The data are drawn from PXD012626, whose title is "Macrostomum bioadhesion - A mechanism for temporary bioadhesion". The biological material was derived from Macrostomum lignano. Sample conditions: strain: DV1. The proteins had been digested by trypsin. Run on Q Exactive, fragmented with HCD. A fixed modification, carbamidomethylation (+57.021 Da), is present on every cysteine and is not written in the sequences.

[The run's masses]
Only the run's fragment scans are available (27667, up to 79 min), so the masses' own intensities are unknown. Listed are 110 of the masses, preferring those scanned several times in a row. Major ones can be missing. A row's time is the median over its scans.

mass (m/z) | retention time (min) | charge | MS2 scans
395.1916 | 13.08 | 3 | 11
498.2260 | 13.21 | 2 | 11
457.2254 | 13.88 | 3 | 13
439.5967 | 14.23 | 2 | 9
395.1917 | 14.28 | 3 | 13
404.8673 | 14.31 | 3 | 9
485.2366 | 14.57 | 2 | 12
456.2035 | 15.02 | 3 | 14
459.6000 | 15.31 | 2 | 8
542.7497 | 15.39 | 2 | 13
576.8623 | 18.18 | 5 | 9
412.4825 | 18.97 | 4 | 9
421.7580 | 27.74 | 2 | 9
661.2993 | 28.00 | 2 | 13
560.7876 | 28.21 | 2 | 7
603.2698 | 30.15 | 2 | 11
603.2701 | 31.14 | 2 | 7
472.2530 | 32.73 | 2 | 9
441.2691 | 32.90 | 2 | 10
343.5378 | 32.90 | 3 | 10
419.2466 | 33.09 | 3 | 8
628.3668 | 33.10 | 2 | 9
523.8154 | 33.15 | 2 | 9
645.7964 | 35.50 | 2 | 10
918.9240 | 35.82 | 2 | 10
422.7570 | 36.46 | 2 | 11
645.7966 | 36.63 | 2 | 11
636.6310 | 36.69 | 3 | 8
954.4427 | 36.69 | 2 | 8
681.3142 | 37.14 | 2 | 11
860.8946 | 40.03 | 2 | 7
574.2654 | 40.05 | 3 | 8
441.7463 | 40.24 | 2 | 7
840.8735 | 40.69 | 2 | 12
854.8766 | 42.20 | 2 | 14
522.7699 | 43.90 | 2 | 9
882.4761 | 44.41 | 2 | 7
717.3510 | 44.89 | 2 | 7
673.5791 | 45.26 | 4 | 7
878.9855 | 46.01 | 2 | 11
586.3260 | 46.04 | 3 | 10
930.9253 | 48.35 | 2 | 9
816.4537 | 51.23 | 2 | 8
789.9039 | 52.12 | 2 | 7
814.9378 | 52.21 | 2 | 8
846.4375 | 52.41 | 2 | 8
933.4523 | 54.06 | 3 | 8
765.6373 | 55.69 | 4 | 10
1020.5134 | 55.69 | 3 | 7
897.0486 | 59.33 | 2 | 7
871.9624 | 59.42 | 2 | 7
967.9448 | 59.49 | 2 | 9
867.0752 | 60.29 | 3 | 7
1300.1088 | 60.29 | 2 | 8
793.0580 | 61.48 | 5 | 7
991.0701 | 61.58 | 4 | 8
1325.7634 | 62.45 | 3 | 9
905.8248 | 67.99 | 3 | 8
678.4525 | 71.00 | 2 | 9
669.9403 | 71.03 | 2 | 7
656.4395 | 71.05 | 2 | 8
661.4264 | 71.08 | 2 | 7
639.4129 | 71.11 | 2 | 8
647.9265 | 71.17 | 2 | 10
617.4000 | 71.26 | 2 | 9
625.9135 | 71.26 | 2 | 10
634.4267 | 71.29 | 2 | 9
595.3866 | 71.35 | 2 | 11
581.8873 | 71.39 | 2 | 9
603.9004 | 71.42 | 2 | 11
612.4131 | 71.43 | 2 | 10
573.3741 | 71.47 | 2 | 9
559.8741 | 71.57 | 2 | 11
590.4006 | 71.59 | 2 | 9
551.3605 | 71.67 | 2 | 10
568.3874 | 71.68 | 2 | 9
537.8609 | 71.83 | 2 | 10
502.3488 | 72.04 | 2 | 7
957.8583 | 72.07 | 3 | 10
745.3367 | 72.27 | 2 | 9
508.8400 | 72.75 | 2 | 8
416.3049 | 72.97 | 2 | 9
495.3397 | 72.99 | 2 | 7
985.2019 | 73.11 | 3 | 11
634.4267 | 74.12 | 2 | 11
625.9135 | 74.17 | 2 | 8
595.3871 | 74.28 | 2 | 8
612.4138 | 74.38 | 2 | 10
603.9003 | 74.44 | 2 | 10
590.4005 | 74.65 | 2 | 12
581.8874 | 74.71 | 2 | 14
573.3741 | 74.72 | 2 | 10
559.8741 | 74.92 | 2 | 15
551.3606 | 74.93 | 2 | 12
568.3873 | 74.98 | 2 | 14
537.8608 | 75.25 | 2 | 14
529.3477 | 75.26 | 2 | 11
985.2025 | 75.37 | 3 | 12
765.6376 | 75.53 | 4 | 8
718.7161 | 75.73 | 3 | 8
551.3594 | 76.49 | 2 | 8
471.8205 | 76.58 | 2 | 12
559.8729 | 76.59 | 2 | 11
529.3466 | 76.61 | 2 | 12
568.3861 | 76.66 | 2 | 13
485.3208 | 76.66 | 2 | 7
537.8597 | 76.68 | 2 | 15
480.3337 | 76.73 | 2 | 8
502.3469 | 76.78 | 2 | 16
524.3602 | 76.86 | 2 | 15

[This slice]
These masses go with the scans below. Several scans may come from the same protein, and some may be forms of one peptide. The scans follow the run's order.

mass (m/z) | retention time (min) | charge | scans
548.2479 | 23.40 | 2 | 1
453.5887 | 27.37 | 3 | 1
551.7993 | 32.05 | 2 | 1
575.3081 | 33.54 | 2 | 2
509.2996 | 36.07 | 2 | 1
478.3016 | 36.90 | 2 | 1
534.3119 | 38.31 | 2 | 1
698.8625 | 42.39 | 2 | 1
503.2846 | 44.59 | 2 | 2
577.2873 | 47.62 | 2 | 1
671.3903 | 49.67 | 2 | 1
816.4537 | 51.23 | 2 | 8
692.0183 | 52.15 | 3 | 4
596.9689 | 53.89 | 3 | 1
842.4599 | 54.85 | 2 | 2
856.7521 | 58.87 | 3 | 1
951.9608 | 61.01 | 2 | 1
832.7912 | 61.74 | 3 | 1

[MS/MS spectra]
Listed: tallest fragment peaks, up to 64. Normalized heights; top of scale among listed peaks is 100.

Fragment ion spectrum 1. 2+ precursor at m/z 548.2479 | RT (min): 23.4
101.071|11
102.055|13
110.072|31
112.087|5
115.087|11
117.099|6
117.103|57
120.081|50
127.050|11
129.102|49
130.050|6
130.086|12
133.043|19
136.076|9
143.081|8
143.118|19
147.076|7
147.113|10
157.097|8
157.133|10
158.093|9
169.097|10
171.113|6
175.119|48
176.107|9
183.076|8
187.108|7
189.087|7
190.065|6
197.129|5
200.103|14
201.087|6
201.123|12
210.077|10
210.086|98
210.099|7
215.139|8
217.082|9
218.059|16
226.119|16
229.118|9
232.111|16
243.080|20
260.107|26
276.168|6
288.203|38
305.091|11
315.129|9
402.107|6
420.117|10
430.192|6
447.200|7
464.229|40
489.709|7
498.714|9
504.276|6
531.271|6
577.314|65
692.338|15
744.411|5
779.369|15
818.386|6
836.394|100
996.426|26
Suggested sequence: VCGSDIGMTR
Conf.: confident, 99%
Other contenders: none
Fragment assignments: 175.119 [y1+] | 276.168 [y2+] | 464.229 [y4+] | 577.314 [y5+] | 692.338 [y6+] | 779.369 [y7+] | 836.394 [y8+] | 996.426 [y9+] | 498.714 [y9++] | 260.107 [b2+] | 158.093 [y1-NH3+] | 447.200 [y4-NH3+] | 818.386 [y8-H2O+] | 489.709 [y9-H2O++] | 232.111 [a2+] | 305.091 [internal CGS] | 420.117 [internal CGSD] | 112.087 [imm R-NH3] | 133.043 [imm C(cam)]

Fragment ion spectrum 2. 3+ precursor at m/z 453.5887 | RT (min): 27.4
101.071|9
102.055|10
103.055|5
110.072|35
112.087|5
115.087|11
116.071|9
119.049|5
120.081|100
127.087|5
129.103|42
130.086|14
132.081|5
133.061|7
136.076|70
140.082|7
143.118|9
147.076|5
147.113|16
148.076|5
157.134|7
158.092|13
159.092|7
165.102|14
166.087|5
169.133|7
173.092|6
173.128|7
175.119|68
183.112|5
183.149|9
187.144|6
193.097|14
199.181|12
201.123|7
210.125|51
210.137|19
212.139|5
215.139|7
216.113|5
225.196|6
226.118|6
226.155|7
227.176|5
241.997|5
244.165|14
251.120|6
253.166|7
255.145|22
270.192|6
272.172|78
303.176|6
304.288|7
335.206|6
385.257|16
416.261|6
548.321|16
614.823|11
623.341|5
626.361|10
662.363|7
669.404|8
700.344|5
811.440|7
Suggested sequence: LLRENANYIPR
Conf.: confident, 99%
Other contenders: none
Fragment assignments: 175.119 [y1+] | 272.172 [y2+] | 385.257 [y3+] | 548.321 [y4+] | 662.363 [y5+] | 623.341 [y10++] | 227.176 [b2+] | 626.361 [b5+] | 811.440 [b7+] | 158.092 [y1-NH3+] | 255.145 [y2-NH3+] | 614.823 [y10-NH3++] | 199.181 [a2+] | 102.055 [imm E] | 112.087 [imm R-NH3] | 136.076 [imm Y]

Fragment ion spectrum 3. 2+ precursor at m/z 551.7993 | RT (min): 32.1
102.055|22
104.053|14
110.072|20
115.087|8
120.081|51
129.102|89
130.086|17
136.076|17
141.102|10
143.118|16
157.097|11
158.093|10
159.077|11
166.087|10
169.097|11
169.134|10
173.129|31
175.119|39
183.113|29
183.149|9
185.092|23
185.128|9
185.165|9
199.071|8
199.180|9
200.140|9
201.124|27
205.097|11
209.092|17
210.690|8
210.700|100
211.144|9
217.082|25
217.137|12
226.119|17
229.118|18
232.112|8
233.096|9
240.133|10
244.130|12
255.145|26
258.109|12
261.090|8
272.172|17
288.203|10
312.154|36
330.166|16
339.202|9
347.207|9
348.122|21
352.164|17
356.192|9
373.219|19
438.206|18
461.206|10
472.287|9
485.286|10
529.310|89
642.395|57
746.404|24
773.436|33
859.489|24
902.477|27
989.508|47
Suggested sequence: ISEMLGVTPR
Conf.: confident, 99%
Other contenders: none
Fragment assignments: 175.119 [y1+] | 272.172 [y2+] | 373.219 [y3+] | 472.287 [y4+] | 529.310 [y5+] | 642.395 [y6+] | 773.436 [y7+] | 902.477 [y8+] | 989.508 [y9+] | 201.124 [b2+] | 330.166 [b3+] | 461.206 [b4+] | 158.093 [y1-NH3+] | 255.145 [y2-NH3+] | 356.192 [y3-NH3+] | 183.113 [b2-H2O+] | 312.154 [b3-H2O+] | 173.129 [a2+] | 129.102 [internal GV-CO] | 157.097 [internal GV] | 199.071 [internal SE-H2O] | 217.082 [internal SE] | 233.096 [internal EM-CO] | 261.090 [internal EM] | 348.122 [internal SEM] | 102.055 [imm E] | 104.053 [imm M]

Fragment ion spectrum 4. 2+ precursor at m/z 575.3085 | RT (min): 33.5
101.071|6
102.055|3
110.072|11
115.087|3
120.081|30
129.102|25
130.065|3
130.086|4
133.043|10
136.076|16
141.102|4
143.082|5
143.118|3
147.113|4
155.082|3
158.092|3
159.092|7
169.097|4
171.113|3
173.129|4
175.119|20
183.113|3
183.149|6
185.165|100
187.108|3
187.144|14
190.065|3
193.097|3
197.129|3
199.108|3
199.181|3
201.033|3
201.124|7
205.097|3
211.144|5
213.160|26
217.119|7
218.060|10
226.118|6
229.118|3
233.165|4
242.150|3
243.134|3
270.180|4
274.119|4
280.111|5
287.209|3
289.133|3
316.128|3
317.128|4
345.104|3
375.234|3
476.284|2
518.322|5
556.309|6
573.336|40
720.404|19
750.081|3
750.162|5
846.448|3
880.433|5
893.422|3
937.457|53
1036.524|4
Suggested sequence: LVGCFPTTVR
Conf.: confident, 99%
Other contenders: none
Fragment assignments: 175.119 [y1+] | 375.234 [y3+] | 476.284 [y4+] | 573.336 [y5+] | 720.404 [y6+] | 880.433 [y7+] | 937.457 [y8+] | 1036.524 [y9+] | 213.160 [b2+] | 270.180 [b3+] | 158.092 [y1-NH3+] | 556.309 [y5-NH3+] | 185.165 [a2+] | 171.113 [internal PT-CO] | 173.129 [internal TV-CO] | 183.113 [internal TV-H2O] | 190.065 [internal GC-CO] | 199.108 [internal PT] | 201.124 [internal TV] | 218.060 [internal GC] | 317.128 [internal VGC] | 120.081 [imm F] | 133.043 [imm C(cam)]

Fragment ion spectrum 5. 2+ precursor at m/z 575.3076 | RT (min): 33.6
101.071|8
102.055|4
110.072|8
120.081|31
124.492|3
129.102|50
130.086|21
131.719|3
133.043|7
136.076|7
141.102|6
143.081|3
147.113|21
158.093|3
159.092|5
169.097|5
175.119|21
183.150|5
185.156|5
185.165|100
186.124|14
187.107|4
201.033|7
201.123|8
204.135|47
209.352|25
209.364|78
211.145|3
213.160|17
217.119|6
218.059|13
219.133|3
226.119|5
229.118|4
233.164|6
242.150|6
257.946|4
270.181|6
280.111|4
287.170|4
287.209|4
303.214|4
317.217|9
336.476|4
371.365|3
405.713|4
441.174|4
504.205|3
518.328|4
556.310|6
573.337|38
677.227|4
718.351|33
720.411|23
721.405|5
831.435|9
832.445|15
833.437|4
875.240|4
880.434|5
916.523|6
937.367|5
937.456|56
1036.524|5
Same precursor as scan 4 and at about the same time. The peaks in common include that scan's b2+, b3+, y1+, y5+, y6+, y7+, y8+ and y9+.
Suggested sequence: LVGCFPTTVR
Conf.: confident, 99%
Other contenders: none
Fragment assignments: 175.119 [y1+] | 573.337 [y5+] | 287.170 [y5++] | 720.411 [y6+] | 880.434 [y7+] | 937.456 [y8+] | 1036.524 [y9+] | 213.160 [b2+] | 270.181 [b3+] | 158.093 [y1-NH3+] | 556.310 [y5-NH3+] | 185.165 [a2+] | 120.081 [imm F] | 133.043 [imm C(cam)]

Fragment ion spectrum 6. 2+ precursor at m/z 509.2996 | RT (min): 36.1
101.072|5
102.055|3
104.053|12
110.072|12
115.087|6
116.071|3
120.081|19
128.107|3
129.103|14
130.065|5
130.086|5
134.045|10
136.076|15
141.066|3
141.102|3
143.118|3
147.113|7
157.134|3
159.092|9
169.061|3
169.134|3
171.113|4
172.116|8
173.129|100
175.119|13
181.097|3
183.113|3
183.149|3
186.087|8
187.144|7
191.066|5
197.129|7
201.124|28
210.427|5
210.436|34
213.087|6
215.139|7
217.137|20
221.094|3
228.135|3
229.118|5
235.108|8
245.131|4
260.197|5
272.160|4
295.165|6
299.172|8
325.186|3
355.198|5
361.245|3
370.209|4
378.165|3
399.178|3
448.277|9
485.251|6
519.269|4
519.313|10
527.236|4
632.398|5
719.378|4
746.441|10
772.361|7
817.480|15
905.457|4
Suggested sequence: SLANLASTIK
Conf.: confident, 99%
Other contenders: none
Fragment assignments: 147.113 [y1+] | 260.197 [y2+] | 361.245 [y3+] | 448.277 [y4+] | 519.313 [y5+] | 632.398 [y6+] | 746.441 [y7+] | 817.480 [y8+] | 201.124 [b2+] | 272.160 [b3+] | 129.103 [y1-H2O+] | 130.086 [y1-NH3+] | 183.113 [b2-H2O+] | 173.129 [a2+] | 299.172 [internal LAN] | 370.209 [internal ANLA]

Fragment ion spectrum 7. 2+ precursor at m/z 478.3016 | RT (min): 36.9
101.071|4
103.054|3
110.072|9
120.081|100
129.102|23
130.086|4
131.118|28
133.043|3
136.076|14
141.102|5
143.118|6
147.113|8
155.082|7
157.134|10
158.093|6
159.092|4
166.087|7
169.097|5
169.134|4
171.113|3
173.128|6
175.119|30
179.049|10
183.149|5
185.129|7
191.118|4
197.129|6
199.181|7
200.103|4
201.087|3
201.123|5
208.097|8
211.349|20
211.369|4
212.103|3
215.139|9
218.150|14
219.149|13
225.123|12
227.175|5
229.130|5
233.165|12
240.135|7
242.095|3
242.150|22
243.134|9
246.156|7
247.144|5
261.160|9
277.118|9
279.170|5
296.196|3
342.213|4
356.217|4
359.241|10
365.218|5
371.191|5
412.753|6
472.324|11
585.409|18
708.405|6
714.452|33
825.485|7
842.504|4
Suggested sequence: LQELLLAR
Conf.: fairly confident, 90%
Other contenders: LQELIIAR (doubtful, 5%)
Fragment assignments (first sequence): 175.119 [y1+] | 246.156 [y2+] | 359.241 [y3+] | 472.324 [y4+] | 585.409 [y5+] | 714.452 [y6+] | 842.504 [y7+] | 242.150 [b2+] | 371.191 [b3+] | 158.093 [y1-NH3+] | 229.130 [y2-NH3+] | 342.213 [y3-NH3+] | 825.485 [y7-NH3+] | 412.753 [y7-H2O++] | 225.123 [b2-NH3+] | 356.217 [internal ELL] | 101.071 [imm Q]

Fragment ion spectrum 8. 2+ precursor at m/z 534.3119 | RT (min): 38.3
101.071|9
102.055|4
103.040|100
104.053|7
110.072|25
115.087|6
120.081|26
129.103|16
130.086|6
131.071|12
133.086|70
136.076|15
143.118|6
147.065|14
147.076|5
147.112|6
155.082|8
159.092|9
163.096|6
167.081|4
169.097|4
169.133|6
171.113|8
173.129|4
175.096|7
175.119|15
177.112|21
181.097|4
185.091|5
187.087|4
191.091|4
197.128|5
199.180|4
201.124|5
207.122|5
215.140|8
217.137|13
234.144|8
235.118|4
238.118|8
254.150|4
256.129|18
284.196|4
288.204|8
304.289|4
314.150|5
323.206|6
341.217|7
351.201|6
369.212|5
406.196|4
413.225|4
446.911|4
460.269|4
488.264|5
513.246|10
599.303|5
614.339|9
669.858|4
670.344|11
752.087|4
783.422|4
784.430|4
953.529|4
Suggested sequence: LGLLAWHTR via the M+1 peak
Conf.: fairly confident, 90%
Other contenders: none
Fragment assignments: 175.119 [y1+] | 413.225 [y3+] | 599.303 [y4+] | 670.344 [y5+] | 783.422 [y6+] | 953.529 [y8+] | 171.113 [b2+] | 284.196 [b3+] | 143.118 [a2+] | 110.072 [imm H] | 159.092 [imm W] | 784.430 [y6+ isotope]

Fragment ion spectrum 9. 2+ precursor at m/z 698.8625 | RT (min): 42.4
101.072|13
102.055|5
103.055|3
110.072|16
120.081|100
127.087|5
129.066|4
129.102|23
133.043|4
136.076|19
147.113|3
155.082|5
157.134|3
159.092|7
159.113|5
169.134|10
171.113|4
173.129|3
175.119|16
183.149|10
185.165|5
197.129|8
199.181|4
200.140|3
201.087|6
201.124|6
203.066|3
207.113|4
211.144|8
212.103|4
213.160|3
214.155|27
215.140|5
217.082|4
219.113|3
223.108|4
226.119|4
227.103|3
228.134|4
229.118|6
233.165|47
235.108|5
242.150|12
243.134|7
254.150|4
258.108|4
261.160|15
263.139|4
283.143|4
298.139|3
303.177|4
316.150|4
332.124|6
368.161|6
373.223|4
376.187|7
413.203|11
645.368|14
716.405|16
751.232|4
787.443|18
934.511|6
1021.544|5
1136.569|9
Suggested sequence: FLDSFAAGTALQR
Conf.: confident, 99%
Other contenders: none
Fragment assignments: 175.119 [y1+] | 303.177 [y2+] | 645.368 [y6+] | 716.405 [y7+] | 787.443 [y8+] | 934.511 [y9+] | 1021.544 [y10+] | 1136.569 [y11+] | 261.160 [b2+] | 376.187 [b3+] | 233.165 [a2+] | 129.066 [internal AG] | 201.124 [internal LD-CO] | 203.066 [internal DS] | 207.113 [internal SF-CO] | 214.155 [internal LQ-CO] | 219.113 [internal FA] | 229.118 [internal LD] | 235.108 [internal SF] | 242.150 [internal LQ] | 298.139 [internal LDS-H2O] | 316.150 [internal LDS] | 101.072 [imm Q] | 120.081 [imm F]

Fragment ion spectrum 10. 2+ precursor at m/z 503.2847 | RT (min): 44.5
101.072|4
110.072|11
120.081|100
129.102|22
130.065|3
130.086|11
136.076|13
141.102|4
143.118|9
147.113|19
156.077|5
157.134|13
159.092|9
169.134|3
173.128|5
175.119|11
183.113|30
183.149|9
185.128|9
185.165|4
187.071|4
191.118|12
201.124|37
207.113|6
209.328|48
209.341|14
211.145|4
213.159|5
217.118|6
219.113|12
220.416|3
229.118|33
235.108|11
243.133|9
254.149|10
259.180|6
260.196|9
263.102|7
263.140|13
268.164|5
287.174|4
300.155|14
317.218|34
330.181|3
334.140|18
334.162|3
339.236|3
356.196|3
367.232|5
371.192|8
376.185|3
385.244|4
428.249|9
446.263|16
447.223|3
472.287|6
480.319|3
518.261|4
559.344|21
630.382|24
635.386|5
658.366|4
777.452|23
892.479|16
Suggested sequence: LDFALEGLK
Conf.: confident, 99%
Other contenders: none
Fragment assignments: 147.113 [y1+] | 260.196 [y2+] | 317.218 [y3+] | 446.263 [y4+] | 559.344 [y5+] | 630.382 [y6+] | 777.452 [y7+] | 892.479 [y8+] | 229.118 [b2+] | 376.185 [b3+] | 447.223 [b4+] | 129.102 [y1-H2O+] | 130.086 [y1-NH3+] | 428.249 [y4-H2O+] | 201.124 [a2+] | 157.134 [internal AL-CO] | 185.128 [internal AL] | 187.071 [internal EG] | 191.118 [internal FA-CO] | 219.113 [internal FA] | 235.108 [internal DF-CO] | 243.133 [internal LE] | 263.102 [internal DF] | 300.155 [internal LEG] | 334.140 [internal DFA] | 371.192 [internal ALEG] | 120.081 [imm F]

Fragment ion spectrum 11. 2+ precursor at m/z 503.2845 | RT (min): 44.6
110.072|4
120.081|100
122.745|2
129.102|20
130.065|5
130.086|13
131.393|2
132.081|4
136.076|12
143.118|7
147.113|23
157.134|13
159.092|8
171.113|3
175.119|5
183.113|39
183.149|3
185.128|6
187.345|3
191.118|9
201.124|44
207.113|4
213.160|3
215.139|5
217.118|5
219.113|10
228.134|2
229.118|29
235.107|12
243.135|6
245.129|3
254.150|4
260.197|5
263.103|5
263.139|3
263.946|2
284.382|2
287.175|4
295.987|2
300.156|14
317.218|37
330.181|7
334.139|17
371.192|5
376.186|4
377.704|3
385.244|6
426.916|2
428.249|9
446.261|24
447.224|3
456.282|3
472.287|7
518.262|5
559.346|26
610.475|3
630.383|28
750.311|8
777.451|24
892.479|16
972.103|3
Same precursor as scan 10 and at about the same time. Shared peaks include that scan's y1+, y2+, y3+, y4+, y5+, y6+, y7+ and y8+.
Suggested sequence: LDFALEGLK
Conf.: confident, 99%
Other contenders: none
Fragment assignments: 147.113 [y1+] | 260.197 [y2+] | 317.218 [y3+] | 446.261 [y4+] | 559.346 [y5+] | 630.383 [y6+] | 777.451 [y7+] | 892.479 [y8+] | 229.118 [b2+] | 376.186 [b3+] | 447.224 [b4+] | 129.102 [y1-H2O+] | 130.086 [y1-NH3+] | 428.249 [y4-H2O+] | 201.124 [a2+] | 143.118 [internal GL-CO] | 157.134 [internal AL-CO] | 171.113 [internal GL] | 185.128 [internal AL] | 191.118 [internal FA-CO] | 215.139 [internal LE-CO] | 219.113 [internal FA] | 235.107 [internal DF-CO] | 243.135 [internal LE] | 263.103 [internal DF] | 300.156 [internal LEG] | 334.139 [internal DFA] | 371.192 [internal ALEG] | 120.081 [imm F]

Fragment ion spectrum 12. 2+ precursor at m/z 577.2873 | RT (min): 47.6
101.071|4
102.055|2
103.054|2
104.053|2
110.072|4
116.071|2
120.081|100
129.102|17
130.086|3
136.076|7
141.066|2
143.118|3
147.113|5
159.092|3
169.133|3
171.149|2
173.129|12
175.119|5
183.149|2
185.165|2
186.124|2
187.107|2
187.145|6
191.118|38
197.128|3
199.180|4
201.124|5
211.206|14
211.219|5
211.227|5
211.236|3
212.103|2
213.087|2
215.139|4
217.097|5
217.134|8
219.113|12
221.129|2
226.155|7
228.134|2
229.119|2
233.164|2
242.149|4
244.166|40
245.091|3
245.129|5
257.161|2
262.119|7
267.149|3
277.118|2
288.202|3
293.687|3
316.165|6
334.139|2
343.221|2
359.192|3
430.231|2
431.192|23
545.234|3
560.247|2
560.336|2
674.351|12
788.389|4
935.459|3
Suggested sequence: AFFNPFADPK
Conf.: confident, 99%
Other contenders: none
Fragment assignments: 147.113 [y1+] | 244.166 [y2+] | 359.192 [y3+] | 430.231 [y4+] | 674.351 [y6+] | 788.389 [y7+] | 935.459 [y8+] | 219.113 [b2+] | 129.102 [y1-H2O+] | 130.086 [y1-NH3+] | 226.155 [y2-H2O+] | 560.247 [b5-NH3+] | 191.118 [a2+] | 212.103 [internal NP] | 213.087 [internal DP] | 217.134 [internal PF-CO] | 245.129 [internal PF] | 262.119 [internal FN] | 316.165 [internal PFA] | 334.139 [internal FAD] | 431.192 [internal PFAD] | 120.081 [imm F]

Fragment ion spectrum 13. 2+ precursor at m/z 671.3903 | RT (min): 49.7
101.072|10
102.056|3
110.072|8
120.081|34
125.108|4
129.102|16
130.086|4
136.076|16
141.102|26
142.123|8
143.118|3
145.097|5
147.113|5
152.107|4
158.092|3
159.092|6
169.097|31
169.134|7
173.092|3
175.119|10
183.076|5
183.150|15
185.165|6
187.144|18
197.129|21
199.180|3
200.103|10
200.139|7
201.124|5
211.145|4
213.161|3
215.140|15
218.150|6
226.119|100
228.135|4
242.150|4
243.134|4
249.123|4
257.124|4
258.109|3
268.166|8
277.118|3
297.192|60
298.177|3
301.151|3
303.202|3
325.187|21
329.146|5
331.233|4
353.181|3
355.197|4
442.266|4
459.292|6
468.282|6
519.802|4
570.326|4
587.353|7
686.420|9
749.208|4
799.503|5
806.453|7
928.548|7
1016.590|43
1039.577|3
Suggested sequence: LTAQELVQQLAK
Conf.: confident, 99%
Other contenders: none
Fragment assignments: 147.113 [y1+] | 218.150 [y2+] | 331.233 [y3+] | 459.292 [y4+] | 587.353 [y5+] | 686.420 [y6+] | 799.503 [y7+] | 928.548 [y8+] | 215.140 [b2+] | 129.102 [y1-H2O+] | 130.086 [y1-NH3+] | 200.139 [y2-H2O+] | 201.124 [y2-NH3+] | 442.266 [y4-NH3+] | 570.326 [y5-NH3+] | 1039.577 [y9-NH3+] | 519.802 [y9-H2O++] | 197.129 [b2-H2O+] | 268.166 [b3-H2O+] | 187.144 [a2+] | 301.151 [internal TAQ] | 329.146 [internal AQE] | 101.072 [imm Q] | 102.056 [imm E]

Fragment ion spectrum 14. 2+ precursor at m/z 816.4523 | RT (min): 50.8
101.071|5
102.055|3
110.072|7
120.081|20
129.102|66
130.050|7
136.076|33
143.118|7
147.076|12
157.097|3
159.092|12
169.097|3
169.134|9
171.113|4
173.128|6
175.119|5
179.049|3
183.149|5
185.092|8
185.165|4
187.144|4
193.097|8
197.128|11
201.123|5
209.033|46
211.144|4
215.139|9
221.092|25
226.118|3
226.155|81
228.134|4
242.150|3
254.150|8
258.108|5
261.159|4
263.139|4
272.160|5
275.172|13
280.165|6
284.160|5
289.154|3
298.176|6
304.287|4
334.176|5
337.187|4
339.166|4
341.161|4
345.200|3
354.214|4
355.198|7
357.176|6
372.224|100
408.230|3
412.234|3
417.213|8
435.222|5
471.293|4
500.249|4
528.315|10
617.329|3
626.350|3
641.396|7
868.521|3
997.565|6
Suggested sequence: YGLTTVEQVLGVPKQ
Conf.: confident, 99%
Other contenders: none
Fragment assignments: 147.076 [y1+] | 275.172 [y2+] | 372.224 [y3+] | 471.293 [y4+] | 528.315 [y5+] | 641.396 [y6+] | 868.521 [y8+] | 997.565 [y9+] | 221.092 [b2+] | 334.176 [b3+] | 435.222 [b4+] | 130.050 [y1-NH3+] | 354.214 [y3-H2O+] | 355.198 [y3-NH3+] | 417.213 [b4-H2O+] | 617.329 [b6-H2O+] | 193.097 [a2+] | 254.150 [internal GVP] | 272.160 [internal GLT] | 339.166 [internal VEQ-H2O] | 357.176 [internal VEQ] | 101.071 [imm Q] | 102.055 [imm E] | 136.076 [imm Y]

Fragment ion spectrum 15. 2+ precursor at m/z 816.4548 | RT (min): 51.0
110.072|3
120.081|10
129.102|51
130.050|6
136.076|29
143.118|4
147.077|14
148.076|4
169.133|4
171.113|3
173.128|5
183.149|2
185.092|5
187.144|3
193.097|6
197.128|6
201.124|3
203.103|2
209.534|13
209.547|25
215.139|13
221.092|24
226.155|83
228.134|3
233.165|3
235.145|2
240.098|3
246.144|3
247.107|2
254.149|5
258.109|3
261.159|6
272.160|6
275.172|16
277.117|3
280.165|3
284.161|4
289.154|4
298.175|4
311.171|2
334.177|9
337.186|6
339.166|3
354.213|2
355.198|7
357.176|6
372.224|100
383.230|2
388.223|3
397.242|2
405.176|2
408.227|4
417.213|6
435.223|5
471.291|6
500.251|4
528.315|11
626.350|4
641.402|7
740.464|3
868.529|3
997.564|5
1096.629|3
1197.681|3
The same precursor as scan 14 and at about the same time. The peaks in common include scan 14's y1+, y2+, y3+, y4+, y5+, y6+, y8+ and y9+.
Suggested sequence: YGLTTVEQVLGVPKQ
Conf.: confident, 99%
Other contenders: none
Fragment assignments: 147.077 [y1+] | 275.172 [y2+] | 372.224 [y3+] | 471.291 [y4+] | 528.315 [y5+] | 641.402 [y6+] | 740.464 [y7+] | 868.529 [y8+] | 997.564 [y9+] | 1096.629 [y10+] | 1197.681 [y11+] | 221.092 [b2+] | 334.177 [b3+] | 435.223 [b4+] | 130.050 [y1-NH3+] | 354.213 [y3-H2O+] | 355.198 [y3-NH3+] | 417.213 [b4-H2O+] | 193.097 [a2+] | 143.118 [internal GL-CO] | 169.133 [internal VP-CO] | 171.113 [internal GL] | 173.128 [internal TV-CO] | 185.092 [internal TT-H2O] | 187.144 [internal LT-CO] | 197.128 [internal VP] | 201.124 [internal TV] | 203.103 [internal TT] | 215.139 [internal LT] | 226.155 [internal PK] | 228.134 [internal QV] | 240.098 [internal EQ-H2O] | 254.149 [internal GVP] | 258.109 [internal EQ] | 272.160 [internal GLT] | 339.166 [internal VEQ-H2O] | 357.176 [internal VEQ] | 136.076 [imm Y]

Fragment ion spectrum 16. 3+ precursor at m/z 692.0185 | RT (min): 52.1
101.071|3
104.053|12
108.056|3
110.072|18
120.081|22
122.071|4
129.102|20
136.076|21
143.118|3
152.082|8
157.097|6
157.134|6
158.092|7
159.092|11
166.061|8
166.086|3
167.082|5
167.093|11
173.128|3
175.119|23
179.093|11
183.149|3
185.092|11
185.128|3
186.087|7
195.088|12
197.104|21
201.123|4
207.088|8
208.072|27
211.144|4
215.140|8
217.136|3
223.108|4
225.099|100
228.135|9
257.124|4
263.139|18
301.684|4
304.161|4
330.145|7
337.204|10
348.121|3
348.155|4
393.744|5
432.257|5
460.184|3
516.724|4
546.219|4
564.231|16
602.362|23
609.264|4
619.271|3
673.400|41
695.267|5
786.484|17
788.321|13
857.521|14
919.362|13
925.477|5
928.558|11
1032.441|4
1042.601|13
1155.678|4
Suggested sequence: SHPSYTDMINAAIAGLKER
Conf.: confident, 99%
Other contenders: none
Fragment assignments: 175.119 [y1+] | 304.161 [y2+] | 432.257 [y3+] | 602.362 [y5+] | 301.684 [y5++] | 673.400 [y6+] | 337.204 [y6++] | 786.484 [y7+] | 393.744 [y7++] | 857.521 [y8+] | 928.558 [y9+] | 1042.601 [y10+] | 1155.678 [y11+] | 925.477 [y17++] | 225.099 [b2+] | 788.321 [b7+] | 919.362 [b8+] | 460.184 [b8++] | 1032.441 [b9+] | 516.724 [b9++] | 609.264 [b11++] | 158.092 [y1-NH3+] | 207.088 [b2-H2O+] | 197.104 [a2+] | 157.097 [internal PS-CO] | 157.134 [internal AI-CO] | 167.082 [internal PS-H2O] | 185.092 [internal PS] | 185.128 [internal AI] | 186.087 [internal NA] | 228.135 [internal IN] | 257.124 [internal NAA] | 330.145 [internal PSY-H2O] | 348.121 [internal TDM] | 348.155 [internal PSY] | 564.231 [internal PSYTD] | 695.267 [internal PSYTDM] | 104.053 [imm M] | 110.072 [imm H] | 136.076 [imm Y]

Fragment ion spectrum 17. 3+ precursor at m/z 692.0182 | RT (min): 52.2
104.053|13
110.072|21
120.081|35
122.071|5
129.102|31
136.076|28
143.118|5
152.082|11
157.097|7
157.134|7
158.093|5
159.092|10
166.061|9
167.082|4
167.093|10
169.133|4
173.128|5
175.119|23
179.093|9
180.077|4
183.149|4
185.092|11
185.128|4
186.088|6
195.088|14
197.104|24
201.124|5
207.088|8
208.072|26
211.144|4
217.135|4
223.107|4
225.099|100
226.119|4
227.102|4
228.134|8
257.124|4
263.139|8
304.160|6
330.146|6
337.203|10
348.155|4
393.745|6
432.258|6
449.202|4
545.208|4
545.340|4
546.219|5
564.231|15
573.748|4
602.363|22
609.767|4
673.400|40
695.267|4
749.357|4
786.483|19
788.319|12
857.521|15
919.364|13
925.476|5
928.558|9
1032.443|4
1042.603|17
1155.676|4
Same precursor as scan 16 and at about the same time. Recurring here: that scan's y6++, y7+, y7++, y8+, y9+, y10+, y11+ and y17++.
Suggested sequence: SHPSYTDMINAAIAGLKER
Conf.: confident, 99%
Other contenders: none
Fragment assignments: 175.119 [y1+] | 304.160 [y2+] | 432.258 [y3+] | 545.340 [y4+] | 602.363 [y5+] | 673.400 [y6+] | 337.203 [y6++] | 786.483 [y7+] | 393.745 [y7++] | 857.521 [y8+] | 928.558 [y9+] | 1042.603 [y10+] | 1155.676 [y11+] | 925.476 [y17++] | 225.099 [b2+] | 788.319 [b7+] | 919.364 [b8+] | 1032.443 [b9+] | 573.748 [b10++] | 158.093 [y1-NH3+] | 207.088 [b2-H2O+] | 197.104 [a2+] | 157.097 [internal PS-CO] | 157.134 [internal AI-CO] | 167.082 [internal PS-H2O] | 185.092 [internal PS] | 185.128 [internal AI] | 186.088 [internal NA] | 228.134 [internal IN] | 257.124 [internal NAA] | 330.146 [internal PSY-H2O] | 348.155 [internal PSY] | 449.202 [internal PSYT] | 564.231 [internal PSYTD] | 695.267 [internal PSYTDM] | 104.053 [imm M] | 110.072 [imm H] | 136.076 [imm Y]

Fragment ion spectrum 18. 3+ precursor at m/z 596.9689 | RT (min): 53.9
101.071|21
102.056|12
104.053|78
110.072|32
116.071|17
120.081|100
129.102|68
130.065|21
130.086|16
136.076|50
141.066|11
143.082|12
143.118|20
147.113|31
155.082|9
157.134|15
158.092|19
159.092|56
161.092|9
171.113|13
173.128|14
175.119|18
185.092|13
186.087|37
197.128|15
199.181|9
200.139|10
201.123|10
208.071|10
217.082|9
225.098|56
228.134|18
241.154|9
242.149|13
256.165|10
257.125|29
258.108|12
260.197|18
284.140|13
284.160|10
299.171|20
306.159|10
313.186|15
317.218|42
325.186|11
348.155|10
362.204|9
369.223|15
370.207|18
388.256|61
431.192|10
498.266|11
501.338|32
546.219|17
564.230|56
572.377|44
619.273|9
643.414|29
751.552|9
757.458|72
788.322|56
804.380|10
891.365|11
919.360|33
Against scan 17, this peptide measures about 285.15 Da lighter. Shared peaks include that scan's b2+, b7+ and b8+. Shifted by that mass: scan 17's y3+ to 147.113 (y1+ here), y4+ to 260.197 (y2+ here), y5+ to 317.218 (y3+ here), y6+ to 388.256 (y4+ here), y7+ to 501.338 (y5+ here).
Suggested sequence: SHPSYTDMINAAIAGLK
Conf.: confident, 99%
Other contenders: none
Fragment assignments: 147.113 [y1+] | 260.197 [y2+] | 317.218 [y3+] | 388.256 [y4+] | 501.338 [y5+] | 572.377 [y6+] | 643.414 [y7+] | 757.458 [y8+] | 225.098 [b2+] | 788.322 [b7+] | 919.360 [b8+] | 129.102 [y1-H2O+] | 130.086 [y1-NH3+] | 891.365 [a8+] | 143.082 [internal AA] | 143.118 [internal GL-CO] | 158.092 [internal NA-CO] | 171.113 [internal GL] | 185.092 [internal PS] | 186.087 [internal NA] | 200.139 [internal IN-CO] | 217.082 [internal TD] | 228.134 [internal IN] | 242.149 [internal IAG] | 256.165 [internal AAI] | 257.125 [internal NAA] | 299.171 [internal INA] | 313.186 [internal AIAG] | 348.155 [internal PSY] | 370.207 [internal INAA] | 564.230 [internal PSYTD] | 104.053 [imm M] | 110.072 [imm H] | 136.076 [imm Y]

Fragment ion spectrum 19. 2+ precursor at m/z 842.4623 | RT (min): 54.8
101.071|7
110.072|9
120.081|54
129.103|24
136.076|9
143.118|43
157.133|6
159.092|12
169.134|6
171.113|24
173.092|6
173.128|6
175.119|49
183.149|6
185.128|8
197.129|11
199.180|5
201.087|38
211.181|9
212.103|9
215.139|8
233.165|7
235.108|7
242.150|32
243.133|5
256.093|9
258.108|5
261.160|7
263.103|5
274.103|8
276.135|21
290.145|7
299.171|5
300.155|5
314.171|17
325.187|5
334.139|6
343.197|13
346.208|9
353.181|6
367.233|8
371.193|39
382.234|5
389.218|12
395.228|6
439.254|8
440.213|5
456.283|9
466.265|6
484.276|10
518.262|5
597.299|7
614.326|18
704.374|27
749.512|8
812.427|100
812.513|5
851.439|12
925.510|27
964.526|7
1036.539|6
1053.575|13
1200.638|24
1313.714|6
Suggested sequence: GIAEIFQLPTPNIDR
Conf.: fairly confident, 90%
Other contenders: none
Fragment assignments: 175.119 [y1+] | 290.145 [y2+] | 614.326 [y5+] | 812.427 [y7+] | 925.510 [y8+] | 1053.575 [y9+] | 1200.638 [y10+] | 1313.714 [y11+] | 171.113 [b2+] | 242.150 [b3+] | 371.193 [b4+] | 484.276 [b5+] | 597.299 [y5-NH3+] | 1036.539 [y9-NH3+] | 353.181 [b4-H2O+] | 466.265 [b5-H2O+] | 143.118 [a2+] | 343.197 [a4+] | 456.283 [a5+] | 157.133 [internal IA-CO] | 173.092 [internal AE-CO] | 185.128 [internal IA] | 201.087 [internal AE] | 212.103 [internal PN] | 215.139 [internal EI-CO] | 233.165 [internal IF-CO] | 243.133 [internal EI] | 261.160 [internal IF] | 276.135 [internal FQ] | 314.171 [internal IAE] | 325.187 [internal PNI] | 389.218 [internal IFQ] | 440.213 [internal PNID] | 518.262 [internal EIFQ] | 101.071 [imm Q] | 120.081 [imm F]

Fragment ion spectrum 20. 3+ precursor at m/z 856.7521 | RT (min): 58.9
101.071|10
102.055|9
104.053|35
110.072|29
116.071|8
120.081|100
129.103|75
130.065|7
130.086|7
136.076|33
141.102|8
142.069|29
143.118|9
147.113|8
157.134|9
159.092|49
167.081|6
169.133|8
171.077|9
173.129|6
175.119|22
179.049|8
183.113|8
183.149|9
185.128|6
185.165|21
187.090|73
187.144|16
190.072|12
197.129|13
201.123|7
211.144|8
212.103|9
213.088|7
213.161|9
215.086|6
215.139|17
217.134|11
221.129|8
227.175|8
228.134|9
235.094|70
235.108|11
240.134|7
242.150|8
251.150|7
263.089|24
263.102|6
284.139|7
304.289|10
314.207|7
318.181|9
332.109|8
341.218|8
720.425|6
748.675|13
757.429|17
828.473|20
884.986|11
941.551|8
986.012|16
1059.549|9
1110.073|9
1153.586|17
Suggested sequence: MMSTFSDEAERISAALAANNGLLR
Conf.: fairly confident, 90%
Other contenders: none
Fragment assignments: 175.119 [y1+] | 757.429 [y7+] | 828.473 [y8+] | 941.551 [y9+] | 720.425 [y14++] | 884.986 [y17++] | 986.012 [y19++] | 1059.549 [y20++] | 1110.073 [y21++] | 1153.586 [y22++] | 263.089 [b2+] | 332.109 [b3-H2O+] | 235.094 [a2+] | 102.055 [imm E] | 104.053 [imm M] | 120.081 [imm F]

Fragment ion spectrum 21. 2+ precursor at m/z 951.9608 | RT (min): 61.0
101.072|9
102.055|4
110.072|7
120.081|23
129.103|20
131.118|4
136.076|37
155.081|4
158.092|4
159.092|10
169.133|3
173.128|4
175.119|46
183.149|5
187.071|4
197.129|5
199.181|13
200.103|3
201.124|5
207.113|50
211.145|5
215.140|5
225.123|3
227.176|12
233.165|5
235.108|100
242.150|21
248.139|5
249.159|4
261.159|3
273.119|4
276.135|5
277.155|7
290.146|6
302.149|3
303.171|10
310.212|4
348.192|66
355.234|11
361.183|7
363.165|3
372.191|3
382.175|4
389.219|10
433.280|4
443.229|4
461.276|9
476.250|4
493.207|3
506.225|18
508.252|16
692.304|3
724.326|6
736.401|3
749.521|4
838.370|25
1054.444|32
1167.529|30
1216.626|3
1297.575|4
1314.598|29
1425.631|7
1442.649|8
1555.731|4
Suggested sequence: AYLLQFLTDNSEFADR
Conf.: confident, 99%
Other contenders: none
Fragment assignments: 175.119 [y1+] | 290.146 [y2+] | 361.183 [y3+] | 508.252 [y4+] | 724.326 [y6+] | 838.370 [y7+] | 1054.444 [y9+] | 1167.529 [y10+] | 1314.598 [y11+] | 1442.649 [y12+] | 1555.731 [y13+] | 235.108 [b2+] | 348.192 [b3+] | 461.276 [b4+] | 736.401 [b6+] | 158.092 [y1-NH3+] | 273.119 [y2-NH3+] | 1297.575 [y11-NH3+] | 1425.631 [y12-NH3+] | 207.113 [a2+] | 433.280 [a4+] | 187.071 [internal AD] | 197.129 [internal LT-H2O] | 199.181 [internal LL-CO] | 215.140 [internal LT] | 227.176 [internal LL] | 233.165 [internal FL-CO] | 242.150 [internal LQ] | 248.139 [internal QF-CO] | 249.159 [internal YL-CO] | 261.159 [internal FL] | 276.135 [internal QF] | 277.155 [internal YL] | 355.234 [internal LLQ] | 389.219 [internal LQF] | 101.072 [imm Q] | 102.055 [imm E] | 120.081 [imm F] | 136.076 [imm Y]

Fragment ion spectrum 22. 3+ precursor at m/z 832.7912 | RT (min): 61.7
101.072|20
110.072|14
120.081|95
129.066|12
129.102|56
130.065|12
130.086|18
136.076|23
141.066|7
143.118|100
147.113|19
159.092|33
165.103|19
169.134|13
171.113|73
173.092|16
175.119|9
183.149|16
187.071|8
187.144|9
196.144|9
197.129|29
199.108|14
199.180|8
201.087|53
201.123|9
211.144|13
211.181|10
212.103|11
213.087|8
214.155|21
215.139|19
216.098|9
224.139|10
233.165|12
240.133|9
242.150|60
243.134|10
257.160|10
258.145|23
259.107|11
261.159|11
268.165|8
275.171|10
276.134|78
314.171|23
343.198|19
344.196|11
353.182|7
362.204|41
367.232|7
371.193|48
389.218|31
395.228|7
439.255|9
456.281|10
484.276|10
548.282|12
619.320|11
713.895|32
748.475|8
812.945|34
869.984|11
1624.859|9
Against scan 19, this peptide measures about 812.44 Da heavier. Recurring here: that scan's b2+, b3+, b4+ and b5+.
Suggested sequence: GIAEIFQLPTPNIDRVLAWSQK
Conf.: confident, 99%
Other contenders: none
Fragment assignments: 147.113 [y1+] | 275.171 [y2+] | 362.204 [y3+] | 548.282 [y4+] | 619.320 [y5+] | 713.895 [y12++] | 812.945 [y14++] | 171.113 [b2+] | 242.150 [b3+] | 371.193 [b4+] | 484.276 [b5+] | 129.102 [y1-H2O+] | 130.086 [y1-NH3+] | 257.160 [y2-H2O+] | 258.145 [y2-NH3+] | 344.196 [y3-H2O+] | 173.092 [y3-NH3++] | 224.139 [b3-H2O+] | 353.182 [b4-H2O+] | 143.118 [a2+] | 214.155 [a3+] | 343.198 [a4+] | 456.281 [a5+] | 183.149 [internal LP-CO] | 199.108 [internal PT] | 201.087 [internal AE] | 211.144 [internal LP] | 212.103 [internal PN] | 215.139 [internal EI-CO] | 216.098 [internal SQ] | 233.165 [internal IF-CO] | 243.134 [internal EI] | 261.159 [internal IF] | 276.134 [internal FQ] | 314.171 [internal IAE] | 389.218 [internal IFQ] | 101.072 [imm Q] | 120.081 [imm F] | 159.092 [imm W]

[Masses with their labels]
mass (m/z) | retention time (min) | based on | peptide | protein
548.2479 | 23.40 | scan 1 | VCGSDIGMTR | Stress-induced-phosphoprotein 1 (A0A1I8GAJ9)
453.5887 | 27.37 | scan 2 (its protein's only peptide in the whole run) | LLRENANYIPR | ER membrane protein complex subunit 3 (A0A267DPP2) (rests on one peptide)
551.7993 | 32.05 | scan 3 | ISEMLGVTPR | Uncharacterized protein (A0A267H479)
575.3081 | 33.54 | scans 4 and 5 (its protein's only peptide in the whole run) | LVGCFPTTVR | WSC domain-containing protein (A0A267GZS7) (rests on one peptide)
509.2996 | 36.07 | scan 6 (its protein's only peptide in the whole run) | SLANLASTIK | PUM-HD domain-containing protein (A0A267GK71) (rests on one peptide)
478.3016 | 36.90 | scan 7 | LQELLLAR | Uncharacterized protein (A0A267H479)
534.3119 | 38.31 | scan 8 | LGLLAWHTR via the M+1 peak | protein disulfide-isomerase (A0A267GV54)
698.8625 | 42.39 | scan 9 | FLDSFAAGTALQR | protein disulfide-isomerase (A0A267GV54)
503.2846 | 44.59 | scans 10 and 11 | LDFALEGLK | protein disulfide-isomerase (A0A267GV54)
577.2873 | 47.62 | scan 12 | AFFNPFADPK | Stress-induced-phosphoprotein 1 (A0A1I8GAJ9)
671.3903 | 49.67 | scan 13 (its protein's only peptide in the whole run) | LTAQELVQQLAK | Fn3_like domain-containing protein (A0A1I8JFU3) (rests on one peptide)
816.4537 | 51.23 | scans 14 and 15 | YGLTTVEQVLGVPKQ | Stress-induced-phosphoprotein 1 (A0A1I8GAJ9)
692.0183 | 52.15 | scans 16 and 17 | SHPSYTDMINAAIAGLKER | H15 domain-containing protein (A0A1I8IAY8)
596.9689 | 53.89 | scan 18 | SHPSYTDMINAAIAGLK | H15 domain-containing protein (A0A1I8IAY8)
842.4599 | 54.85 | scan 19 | GIAEIFQLPTPNIDR | Stress-induced-phosphoprotein 1 (A0A1I8GAJ9)
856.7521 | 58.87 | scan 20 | MMSTFSDEAERISAALAANNGLLR | Stress-induced-phosphoprotein 1 (A0A1I8GAJ9)
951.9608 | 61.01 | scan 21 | AYLLQFLTDNSEFADR | protein disulfide-isomerase (A0A267GV54)
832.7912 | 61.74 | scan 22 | GIAEIFQLPTPNIDRVLAWSQK | Stress-induced-phosphoprotein 1 (A0A1I8GAJ9)

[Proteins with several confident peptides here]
- Scans 1, 12, 14, 15, 19, 20 and 22: 6 peptides of Stress-induced-phosphoprotein 1 (A0A1I8GAJ9). These scans cover residues 121-130, 577-600, 889-910, 925-934 and 939-953 of its 953 residues.
- Scans 3 and 7: 2 peptides of Uncharacterized protein (BOX15_Mlig030482g1, A0A267H479). These scans cover residues 249-256 and 941-950 of its 1294 residues.
- Scans 8, 9, 10, 11 and 21: 4 peptides of protein disulfide-isomerase (BOX15_Mlig002726g3, A0A267GV54). These scans cover residues 183-191, 385-393, 495-507 and 637-652 of its 658 residues.
- Scans 16, 17 and 18: 2 peptides of H15 domain-containing protein (A0A1I8IAY8). These scans cover residues 24-42 of its 776 residues.